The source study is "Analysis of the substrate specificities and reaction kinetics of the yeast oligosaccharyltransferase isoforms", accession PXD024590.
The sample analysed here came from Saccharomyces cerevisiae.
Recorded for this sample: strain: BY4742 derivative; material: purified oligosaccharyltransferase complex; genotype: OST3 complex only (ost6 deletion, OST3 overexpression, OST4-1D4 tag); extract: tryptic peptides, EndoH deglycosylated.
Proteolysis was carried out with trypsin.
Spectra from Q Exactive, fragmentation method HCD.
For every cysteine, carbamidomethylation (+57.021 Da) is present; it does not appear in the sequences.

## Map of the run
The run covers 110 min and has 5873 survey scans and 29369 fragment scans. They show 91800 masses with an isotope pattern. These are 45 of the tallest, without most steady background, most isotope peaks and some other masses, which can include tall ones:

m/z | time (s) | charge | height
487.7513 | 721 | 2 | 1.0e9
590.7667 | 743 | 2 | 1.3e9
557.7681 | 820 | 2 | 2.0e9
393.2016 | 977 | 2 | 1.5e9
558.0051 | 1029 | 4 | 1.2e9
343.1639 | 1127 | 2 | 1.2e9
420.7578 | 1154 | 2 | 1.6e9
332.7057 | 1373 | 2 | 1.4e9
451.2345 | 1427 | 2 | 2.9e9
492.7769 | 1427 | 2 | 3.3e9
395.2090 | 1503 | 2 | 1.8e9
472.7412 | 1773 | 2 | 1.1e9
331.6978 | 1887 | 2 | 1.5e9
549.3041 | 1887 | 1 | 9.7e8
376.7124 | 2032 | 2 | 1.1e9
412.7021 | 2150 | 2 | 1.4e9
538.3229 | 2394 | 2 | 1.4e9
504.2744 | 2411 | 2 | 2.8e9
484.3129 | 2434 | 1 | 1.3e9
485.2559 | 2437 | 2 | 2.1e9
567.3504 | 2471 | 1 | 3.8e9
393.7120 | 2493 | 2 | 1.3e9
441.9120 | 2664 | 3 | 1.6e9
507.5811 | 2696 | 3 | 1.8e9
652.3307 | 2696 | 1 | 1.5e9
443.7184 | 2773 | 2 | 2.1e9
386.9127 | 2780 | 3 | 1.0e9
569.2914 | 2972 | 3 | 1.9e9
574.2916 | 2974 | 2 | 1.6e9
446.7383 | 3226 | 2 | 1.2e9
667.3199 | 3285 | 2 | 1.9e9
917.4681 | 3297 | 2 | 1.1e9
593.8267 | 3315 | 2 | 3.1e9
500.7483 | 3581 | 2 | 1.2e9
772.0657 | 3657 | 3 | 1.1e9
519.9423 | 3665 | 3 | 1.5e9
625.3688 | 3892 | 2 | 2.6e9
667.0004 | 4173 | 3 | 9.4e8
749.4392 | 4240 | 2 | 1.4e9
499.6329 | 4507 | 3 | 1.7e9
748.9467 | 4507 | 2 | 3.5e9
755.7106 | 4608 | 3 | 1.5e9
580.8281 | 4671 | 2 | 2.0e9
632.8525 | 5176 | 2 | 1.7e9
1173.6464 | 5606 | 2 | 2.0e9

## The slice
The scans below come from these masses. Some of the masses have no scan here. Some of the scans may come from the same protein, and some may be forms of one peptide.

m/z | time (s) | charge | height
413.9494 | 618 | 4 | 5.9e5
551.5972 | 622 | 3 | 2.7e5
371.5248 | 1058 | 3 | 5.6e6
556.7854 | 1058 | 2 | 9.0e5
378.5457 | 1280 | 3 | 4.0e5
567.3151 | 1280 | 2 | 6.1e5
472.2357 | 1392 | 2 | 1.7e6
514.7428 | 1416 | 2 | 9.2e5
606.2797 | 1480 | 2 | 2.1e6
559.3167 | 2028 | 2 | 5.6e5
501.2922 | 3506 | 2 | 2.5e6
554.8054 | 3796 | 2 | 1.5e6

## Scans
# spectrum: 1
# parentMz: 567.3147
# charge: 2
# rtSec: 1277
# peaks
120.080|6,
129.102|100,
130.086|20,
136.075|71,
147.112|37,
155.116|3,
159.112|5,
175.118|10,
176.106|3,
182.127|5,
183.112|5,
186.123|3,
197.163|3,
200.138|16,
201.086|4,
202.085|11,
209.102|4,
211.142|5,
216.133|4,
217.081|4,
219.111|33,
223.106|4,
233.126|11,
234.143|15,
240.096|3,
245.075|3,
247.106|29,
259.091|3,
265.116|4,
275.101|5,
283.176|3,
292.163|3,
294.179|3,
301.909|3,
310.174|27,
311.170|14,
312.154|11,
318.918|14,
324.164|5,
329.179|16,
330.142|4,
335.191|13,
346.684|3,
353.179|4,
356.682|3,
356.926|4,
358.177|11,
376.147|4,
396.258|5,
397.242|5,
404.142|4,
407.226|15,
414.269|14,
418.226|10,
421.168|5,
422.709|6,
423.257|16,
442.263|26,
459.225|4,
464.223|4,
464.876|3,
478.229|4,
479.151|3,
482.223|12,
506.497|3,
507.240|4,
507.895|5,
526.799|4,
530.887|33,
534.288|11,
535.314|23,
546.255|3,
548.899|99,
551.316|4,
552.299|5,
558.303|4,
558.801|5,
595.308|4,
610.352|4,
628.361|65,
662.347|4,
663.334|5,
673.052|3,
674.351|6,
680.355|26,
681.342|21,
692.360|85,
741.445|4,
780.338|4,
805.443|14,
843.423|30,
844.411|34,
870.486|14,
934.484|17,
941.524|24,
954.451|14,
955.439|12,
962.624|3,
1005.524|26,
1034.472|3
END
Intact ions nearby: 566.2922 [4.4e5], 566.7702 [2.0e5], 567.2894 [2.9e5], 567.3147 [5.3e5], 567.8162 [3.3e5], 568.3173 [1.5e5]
What each peak is: 129.10 = y1-H2O | 130.09 = y1-NH3 | 147.11 = y1 | 182.13 = b2-H2O | 183.11 = b2-NH3 | 200.14 = b2 | 216.13 = y2-H2O | 234.14 = y2 | 311.17 = b3-H2O | 312.15 = b3-NH3 | 329.18 = b3 | 335.19 = y3 | 346.68 = y6++ | 358.18 = internal PLM[Oxidation] | 414.27 = a4 | 418.23 = y4-CH4SO | 442.26 = b4 | 459.23 = internal PLM[Oxidation]T | 482.22 = y4 | 535.31 = prec-CH4SO++ | 546.26 = internal PLM[Oxidation]TS | 558.30 = prec-H2O++ | 558.80 = prec-NH3++ | 595.31 = y5 | 628.36 = y6-CH4SO | 674.35 = y6-H2O | 692.36 = y6 | 741.45 = y7-CH4SO | 805.44 = y7 | 870.49 = y8-CH4SO | 934.48 = y8 | 941.52 = y9-CH4SO | 1005.52 = y9
Matches:
1. KAEIPLM[Oxidation]TSK, probability 0.99

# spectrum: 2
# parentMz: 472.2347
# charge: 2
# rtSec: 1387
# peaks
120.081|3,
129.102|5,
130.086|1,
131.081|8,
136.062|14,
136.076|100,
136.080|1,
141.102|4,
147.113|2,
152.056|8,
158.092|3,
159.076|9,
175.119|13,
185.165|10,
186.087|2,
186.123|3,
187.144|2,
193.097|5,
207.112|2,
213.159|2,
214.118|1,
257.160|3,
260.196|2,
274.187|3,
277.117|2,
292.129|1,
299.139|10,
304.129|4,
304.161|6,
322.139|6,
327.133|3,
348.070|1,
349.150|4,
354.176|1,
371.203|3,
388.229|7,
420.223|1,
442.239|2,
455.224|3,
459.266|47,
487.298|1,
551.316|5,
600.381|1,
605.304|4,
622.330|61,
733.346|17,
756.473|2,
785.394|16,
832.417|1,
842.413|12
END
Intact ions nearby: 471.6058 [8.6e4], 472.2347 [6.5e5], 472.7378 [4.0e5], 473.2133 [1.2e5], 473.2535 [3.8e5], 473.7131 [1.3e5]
What each peak is: 131.08 = a2 | 136.08 = Y immonium | 158.09 = y1-NH3 | 159.08 = b2 | 175.12 = y1 | 186.09 = internal AN | 186.12 = internal NV-CO | 214.12 = internal NV | 257.16 = y2-NH3 | 274.19 = y2 | 299.14 = internal YY-CO | 304.13 = b3-H2O | 322.14 = b3 | 327.13 = internal YY | 349.15 = internal YAN | 371.20 = y3-NH3 | 388.23 = y3 | 442.24 = y4-NH3 | 459.27 = y4 | 605.30 = y5-NH3 | 622.33 = y5 | 785.39 = y6 | 842.41 = y7
Matches:
1. TGYYANVR, probability 0.99

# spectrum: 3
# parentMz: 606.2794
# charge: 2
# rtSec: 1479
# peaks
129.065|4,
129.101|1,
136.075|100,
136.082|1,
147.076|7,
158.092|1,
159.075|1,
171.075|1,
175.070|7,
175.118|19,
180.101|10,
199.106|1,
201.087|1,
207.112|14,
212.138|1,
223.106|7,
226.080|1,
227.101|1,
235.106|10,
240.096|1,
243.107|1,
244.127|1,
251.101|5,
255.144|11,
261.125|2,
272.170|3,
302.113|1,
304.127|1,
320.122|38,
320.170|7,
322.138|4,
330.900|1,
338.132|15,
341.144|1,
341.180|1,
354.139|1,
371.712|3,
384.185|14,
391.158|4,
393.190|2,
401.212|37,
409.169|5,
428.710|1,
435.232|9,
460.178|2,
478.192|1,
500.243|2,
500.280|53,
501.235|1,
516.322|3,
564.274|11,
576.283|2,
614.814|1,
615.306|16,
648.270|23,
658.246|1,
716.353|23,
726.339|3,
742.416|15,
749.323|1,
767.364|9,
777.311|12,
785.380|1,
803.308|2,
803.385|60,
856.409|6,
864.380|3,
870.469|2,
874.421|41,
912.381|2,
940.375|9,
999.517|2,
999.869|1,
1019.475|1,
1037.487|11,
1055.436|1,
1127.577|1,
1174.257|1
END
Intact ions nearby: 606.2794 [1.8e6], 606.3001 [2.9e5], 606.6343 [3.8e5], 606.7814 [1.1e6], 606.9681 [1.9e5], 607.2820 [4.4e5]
What each peak is: 136.08 = Y immonium | 147.08 = a2 | 158.09 = y1-NH3 | 159.08 = internal AS | 175.07 = b2 | 175.12 = y1 | 199.11 = internal PE-CO | 207.11 = internal YA-CO | 223.11 = internal SY-CO | 227.10 = internal PE | 235.11 = internal YA | 251.10 = internal SY | 304.13 = internal SYA-H2O | 320.12 = b3-H2O | 322.14 = internal SYA | 338.13 = b3 | 384.19 = y3-NH3 | 391.16 = b4-H2O | 393.19 = y7-H2O++ | 401.21 = y3 | 409.17 = b4 | 428.71 = y8-H2O++ | 478.19 = b5-H2O | 500.28 = y4 | 615.31 = y5 | 716.35 = y6 | 785.38 = y7-H2O | 803.39 = y7 | 856.41 = y8-H2O | 874.42 = y8 | 1019.48 = y9-H2O | 1037.49 = y9
Matches:
1. SSYASTDVPER, probability 0.99

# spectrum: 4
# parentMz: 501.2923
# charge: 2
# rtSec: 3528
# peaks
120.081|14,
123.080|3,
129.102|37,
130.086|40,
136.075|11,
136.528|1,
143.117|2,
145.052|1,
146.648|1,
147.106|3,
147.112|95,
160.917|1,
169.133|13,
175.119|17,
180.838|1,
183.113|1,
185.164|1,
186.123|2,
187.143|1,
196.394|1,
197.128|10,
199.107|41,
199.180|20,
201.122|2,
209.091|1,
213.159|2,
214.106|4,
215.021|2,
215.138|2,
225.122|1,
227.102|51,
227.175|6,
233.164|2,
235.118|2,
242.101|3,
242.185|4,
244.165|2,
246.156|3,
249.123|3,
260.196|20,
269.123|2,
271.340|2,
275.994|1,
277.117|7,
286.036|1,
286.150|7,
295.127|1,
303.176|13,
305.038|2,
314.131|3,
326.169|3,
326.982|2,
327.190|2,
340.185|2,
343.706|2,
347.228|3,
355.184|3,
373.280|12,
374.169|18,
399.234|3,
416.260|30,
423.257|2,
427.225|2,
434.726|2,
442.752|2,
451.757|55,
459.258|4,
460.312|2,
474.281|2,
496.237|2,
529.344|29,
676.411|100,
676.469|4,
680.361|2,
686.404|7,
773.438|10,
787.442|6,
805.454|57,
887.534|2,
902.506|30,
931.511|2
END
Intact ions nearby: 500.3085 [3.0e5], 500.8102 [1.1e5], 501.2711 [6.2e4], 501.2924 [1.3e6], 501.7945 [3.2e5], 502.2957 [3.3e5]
What each peak is: 120.08 = F immonium | 169.13 = a2 | 175.12 = y1 | 197.13 = b2 | 199.11 = internal PE-CO | 199.18 = internal IL-CO | 209.09 = internal PE-H2O | 227.10 = internal PE | 227.18 = internal IL | 249.12 = internal EF-CO | 277.12 = internal EF | 286.15 = y2-NH3 | 303.18 = y2 | 326.17 = b3 | 374.17 = internal PEF | 399.23 = y3-NH3 | 416.26 = y3 | 442.75 = y7-H2O++ | 451.76 = y7++ | 529.34 = y4 | 676.41 = y5 | 787.44 = y6-H2O | 805.45 = y6 | 902.51 = y7
Matches:
1. VPEFILQR, probability 0.99

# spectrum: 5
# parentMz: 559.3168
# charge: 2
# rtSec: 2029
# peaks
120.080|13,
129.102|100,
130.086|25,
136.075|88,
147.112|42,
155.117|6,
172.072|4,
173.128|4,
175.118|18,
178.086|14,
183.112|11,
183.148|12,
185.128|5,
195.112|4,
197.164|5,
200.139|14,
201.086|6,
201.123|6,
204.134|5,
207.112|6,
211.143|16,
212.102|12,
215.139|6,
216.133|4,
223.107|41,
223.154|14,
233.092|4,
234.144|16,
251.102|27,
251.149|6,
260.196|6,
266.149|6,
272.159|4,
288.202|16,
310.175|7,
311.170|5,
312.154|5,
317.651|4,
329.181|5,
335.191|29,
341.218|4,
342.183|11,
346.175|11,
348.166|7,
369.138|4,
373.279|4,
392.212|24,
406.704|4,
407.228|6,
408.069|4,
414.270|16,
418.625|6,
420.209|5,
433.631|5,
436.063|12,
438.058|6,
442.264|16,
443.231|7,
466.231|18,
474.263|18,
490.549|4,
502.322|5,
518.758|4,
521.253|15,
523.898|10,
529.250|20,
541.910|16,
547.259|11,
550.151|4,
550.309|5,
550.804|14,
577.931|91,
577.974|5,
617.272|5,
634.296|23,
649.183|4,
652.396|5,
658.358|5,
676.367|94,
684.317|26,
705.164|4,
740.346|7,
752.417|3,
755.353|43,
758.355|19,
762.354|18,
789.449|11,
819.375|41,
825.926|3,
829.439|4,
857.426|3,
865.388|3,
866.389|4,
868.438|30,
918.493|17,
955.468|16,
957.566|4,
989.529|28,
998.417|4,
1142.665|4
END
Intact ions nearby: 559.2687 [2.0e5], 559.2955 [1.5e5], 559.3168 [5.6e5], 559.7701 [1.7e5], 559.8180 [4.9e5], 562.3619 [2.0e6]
Compared with scan 1, the neutral mass is about 16.00 Da lighter. Shared peaks include scan 1's b2, b3, b4, y1, y2 and y3. Shifted by that mass: that scan's y4 to 466.23, y6 to 676.37, y7 to 789.45, y8 to 918.49, y9 to 989.53.
What each peak is: 129.10 = y1-H2O | 130.09 = y1-NH3 | 147.11 = y1 | 183.11 = b2-NH3 | 200.14 = b2 | 216.13 = y2-H2O | 234.14 = y2 | 311.17 = b3-H2O | 312.15 = b3-NH3 | 329.18 = b3 | 335.19 = y3 | 342.18 = internal PLM | 414.27 = a4 | 442.26 = b4 | 443.23 = internal PLMT | 466.23 = y4 | 550.31 = prec-H2O++ | 550.80 = prec-NH3++ | 652.40 = b6 | 658.36 = y6-H2O | 676.37 = y6 | 789.45 = y7 | 918.49 = y8 | 989.53 = y9
Matches:
1. KAEIPLMTSK, probability 0.99

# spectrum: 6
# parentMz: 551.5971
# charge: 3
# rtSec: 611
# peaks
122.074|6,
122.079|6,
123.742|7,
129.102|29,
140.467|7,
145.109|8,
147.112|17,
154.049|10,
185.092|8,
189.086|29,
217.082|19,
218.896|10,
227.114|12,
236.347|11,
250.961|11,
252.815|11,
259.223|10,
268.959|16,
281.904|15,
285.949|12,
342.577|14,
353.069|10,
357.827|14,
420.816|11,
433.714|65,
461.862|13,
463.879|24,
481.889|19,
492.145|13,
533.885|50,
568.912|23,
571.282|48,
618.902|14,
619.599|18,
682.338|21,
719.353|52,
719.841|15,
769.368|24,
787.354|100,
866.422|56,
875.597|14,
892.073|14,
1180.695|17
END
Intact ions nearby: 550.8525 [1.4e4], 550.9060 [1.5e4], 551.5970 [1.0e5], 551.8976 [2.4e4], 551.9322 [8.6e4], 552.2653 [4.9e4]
What each peak is: 129.10 = y1-H2O | 147.11 = y1 | 189.09 = a2 | 217.08 = b2 | 433.71 = y7++ | 682.34 = y5 | 769.37 = y6 | 787.35 = b7 | 866.42 = y7
Matches:
1. SESRPTEPSYDEKK, probability 0.90

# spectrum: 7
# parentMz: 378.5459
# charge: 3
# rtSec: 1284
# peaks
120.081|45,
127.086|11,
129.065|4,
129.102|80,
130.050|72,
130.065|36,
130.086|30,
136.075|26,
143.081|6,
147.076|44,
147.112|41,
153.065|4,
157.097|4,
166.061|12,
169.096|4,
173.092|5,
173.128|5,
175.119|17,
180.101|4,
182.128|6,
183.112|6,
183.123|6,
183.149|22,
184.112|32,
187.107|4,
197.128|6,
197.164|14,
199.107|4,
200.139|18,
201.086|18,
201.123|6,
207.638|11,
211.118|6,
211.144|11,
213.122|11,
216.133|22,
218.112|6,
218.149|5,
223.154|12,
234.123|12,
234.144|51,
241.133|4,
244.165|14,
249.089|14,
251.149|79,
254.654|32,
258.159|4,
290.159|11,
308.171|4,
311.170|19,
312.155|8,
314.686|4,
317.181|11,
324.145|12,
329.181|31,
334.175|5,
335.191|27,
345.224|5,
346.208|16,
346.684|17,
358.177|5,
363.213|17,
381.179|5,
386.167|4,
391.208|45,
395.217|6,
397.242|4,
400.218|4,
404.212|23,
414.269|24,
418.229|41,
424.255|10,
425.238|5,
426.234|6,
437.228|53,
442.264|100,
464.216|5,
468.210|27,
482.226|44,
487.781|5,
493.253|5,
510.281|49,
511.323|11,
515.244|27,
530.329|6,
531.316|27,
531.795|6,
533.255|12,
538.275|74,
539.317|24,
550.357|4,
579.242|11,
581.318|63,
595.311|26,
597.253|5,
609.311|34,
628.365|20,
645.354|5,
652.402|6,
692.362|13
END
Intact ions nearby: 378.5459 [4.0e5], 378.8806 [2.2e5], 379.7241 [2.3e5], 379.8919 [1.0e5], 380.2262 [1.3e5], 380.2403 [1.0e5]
The same neutral mass as scan 1, at another charge and at about the same time. Shared peaks include that scan's b4, y1, y2, y3, y4, y5, y6 and y6++.
What each peak is: 129.10 = y1-H2O | 130.09 = y1-NH3 | 147.11 = y1 | 182.13 = b2-H2O | 183.11 = b2-NH3 | 200.14 = b2 | 213.12 = b4-NH3++ | 216.13 = y2-H2O | 234.14 = y2 | 311.17 = b3-H2O | 312.16 = b3-NH3 | 314.69 = y6-CH4SO++ | 317.18 = y3-H2O | 329.18 = b3 | 335.19 = y3 | 346.68 = y6++ | 358.18 = internal PLM[Oxidation] | 400.22 = b7++ | 414.27 = a4 | 418.23 = y4-CH4SO | 424.26 = b4-H2O | 425.24 = b4-NH3 | 442.26 = b4 | 464.22 = y4-H2O | 482.23 = y4 | 511.32 = a5 | 539.32 = b5 | 595.31 = y5 | 628.37 = y6-CH4SO | 652.40 = b6 | 692.36 = y6
Matches:
1. KAEIPLM[Oxidation]TSK, probability 0.99
Apparently also in the isolation window: LHWVESM[Oxidation]SK (3+), giving 251.15 = b2 | 381.18 = y3 | 437.23 = b3 | 468.21 = y4 | 597.25 = y5

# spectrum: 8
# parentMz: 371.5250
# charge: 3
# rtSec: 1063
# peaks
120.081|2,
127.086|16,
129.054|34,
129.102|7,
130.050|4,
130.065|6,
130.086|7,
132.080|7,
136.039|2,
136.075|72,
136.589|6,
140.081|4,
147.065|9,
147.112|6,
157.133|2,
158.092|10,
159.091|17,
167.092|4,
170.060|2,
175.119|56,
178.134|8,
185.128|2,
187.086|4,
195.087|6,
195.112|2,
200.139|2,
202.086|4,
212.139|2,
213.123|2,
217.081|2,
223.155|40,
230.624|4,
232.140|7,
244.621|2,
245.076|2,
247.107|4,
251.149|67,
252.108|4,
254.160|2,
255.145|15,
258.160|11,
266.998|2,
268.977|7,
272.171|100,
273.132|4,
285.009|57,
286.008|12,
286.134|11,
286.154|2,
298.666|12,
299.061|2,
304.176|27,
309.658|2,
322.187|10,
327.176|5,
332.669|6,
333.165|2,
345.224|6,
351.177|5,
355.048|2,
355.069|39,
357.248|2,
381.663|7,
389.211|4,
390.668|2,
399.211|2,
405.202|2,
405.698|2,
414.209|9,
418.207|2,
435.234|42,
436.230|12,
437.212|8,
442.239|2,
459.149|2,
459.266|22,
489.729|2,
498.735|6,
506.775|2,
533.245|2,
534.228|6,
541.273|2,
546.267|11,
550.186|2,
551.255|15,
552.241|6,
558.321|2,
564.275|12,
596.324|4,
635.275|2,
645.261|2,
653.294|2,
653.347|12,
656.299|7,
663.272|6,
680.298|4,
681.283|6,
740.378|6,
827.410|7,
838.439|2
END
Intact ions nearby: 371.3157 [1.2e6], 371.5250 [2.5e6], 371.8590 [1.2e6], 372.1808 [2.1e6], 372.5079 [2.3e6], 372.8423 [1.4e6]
What each peak is: 158.09 = y1-NH3 | 159.09 = W immonium | 175.12 = y1 | 232.14 = y2 | 258.16 = a2 | 286.15 = b2 | 298.67 = y5++ | 327.18 = y6++ | 345.22 = y3 | 405.20 = y8-H2O++ | 405.70 = y8-NH3++ | 414.21 = y8++ | 442.24 = y4-NH3 | 459.27 = y4 | 498.74 = y9-NH3++ | 596.32 = y5 | 653.35 = y6 | 740.38 = y7 | 827.41 = y8
Matches:
1. VWSSGHNIGR, probability 0.99
Apparently also in the isolation window: HLANDEYPR (3+), giving 251.15 = b2 | 272.17 = y2 | 322.19 = b3 | 435.23 = y3 | 436.23 = b4 | 551.26 = b5 | 564.28 = y4 | 680.30 = b6

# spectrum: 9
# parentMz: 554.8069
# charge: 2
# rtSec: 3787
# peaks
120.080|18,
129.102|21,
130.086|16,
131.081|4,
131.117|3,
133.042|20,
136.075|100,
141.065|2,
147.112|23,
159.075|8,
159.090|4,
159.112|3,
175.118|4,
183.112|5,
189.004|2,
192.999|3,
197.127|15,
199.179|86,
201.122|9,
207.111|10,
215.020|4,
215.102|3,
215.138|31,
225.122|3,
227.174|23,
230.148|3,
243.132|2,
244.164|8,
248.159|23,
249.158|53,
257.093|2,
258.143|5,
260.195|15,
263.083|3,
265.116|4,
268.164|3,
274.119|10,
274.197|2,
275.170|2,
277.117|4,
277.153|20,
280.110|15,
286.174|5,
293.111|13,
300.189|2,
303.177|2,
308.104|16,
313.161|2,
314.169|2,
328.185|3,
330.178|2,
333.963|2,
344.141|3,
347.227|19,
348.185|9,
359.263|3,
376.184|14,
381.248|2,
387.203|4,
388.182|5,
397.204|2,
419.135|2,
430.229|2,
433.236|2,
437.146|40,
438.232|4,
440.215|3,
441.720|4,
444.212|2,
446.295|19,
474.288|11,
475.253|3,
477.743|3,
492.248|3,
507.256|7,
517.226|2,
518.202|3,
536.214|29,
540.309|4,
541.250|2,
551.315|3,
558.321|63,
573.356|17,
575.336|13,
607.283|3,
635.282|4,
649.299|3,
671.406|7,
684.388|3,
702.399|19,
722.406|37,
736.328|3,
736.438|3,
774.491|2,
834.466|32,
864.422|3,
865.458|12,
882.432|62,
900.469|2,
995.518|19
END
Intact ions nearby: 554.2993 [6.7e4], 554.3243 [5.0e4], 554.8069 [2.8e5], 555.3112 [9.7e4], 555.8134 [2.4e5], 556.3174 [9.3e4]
What each peak is: 120.08 = F immonium | 129.10 = y1-H2O | 130.09 = y1-NH3 | 133.04 = C(cam) immonium | 147.11 = y1 | 183.11 = internal VT-H2O | 199.18 = a2 | 201.12 = internal VT | 215.14 = y4-NH3++ | 227.17 = b2 | 230.15 = y2-H2O | 248.16 = y2 | 274.12 = internal LC | 277.12 = internal FE | 280.11 = internal CF-CO | 300.19 = internal VVT | 308.10 = internal CF | 328.19 = internal EVV | 347.23 = y3 | 376.18 = internal FEV | 387.20 = b3 | 419.14 = internal CFE-H2O | 437.15 = internal CFE | 441.72 = y7++ | 446.30 = y4 | 475.25 = internal FEVV | 536.21 = internal CFEV | 575.34 = y5 | 722.41 = y6 | 864.42 = y7-H2O | 882.43 = y7 | 995.52 = y8
Matches:
1. ILCFEVVTK, probability 0.99

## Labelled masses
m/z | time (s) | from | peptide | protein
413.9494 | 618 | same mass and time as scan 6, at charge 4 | SESRPTEPSYDEKK | CHS1
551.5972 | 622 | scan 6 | SESRPTEPSYDEKK | CHS1
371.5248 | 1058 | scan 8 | VWSSGHNIGR | CHS1
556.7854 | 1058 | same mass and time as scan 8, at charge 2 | VWSSGHNIGR | CHS1
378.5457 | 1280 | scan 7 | KAEIPLM[Oxidation]TSK | CHS1
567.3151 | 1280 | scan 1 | KAEIPLM[Oxidation]TSK | CHS1
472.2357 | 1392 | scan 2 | TGYYANVR | CHS1
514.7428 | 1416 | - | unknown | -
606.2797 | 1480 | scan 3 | SSYASTDVPER | CHS1
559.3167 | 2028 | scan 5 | KAEIPLMTSK | CHS1
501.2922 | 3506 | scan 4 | VPEFILQR | CHS1
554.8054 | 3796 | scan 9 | ILCFEVVTK | CHS1

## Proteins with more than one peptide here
- Scans 1, 2, 3, 4, 5, 6, 7, 8 and 9: 7 peptides of Chitin synthase 1 (CHS1, P08004). These scans cover residues 719-727, 739-757, 778-787, 1019-1040 and 1084-1093 of its 1131 residues.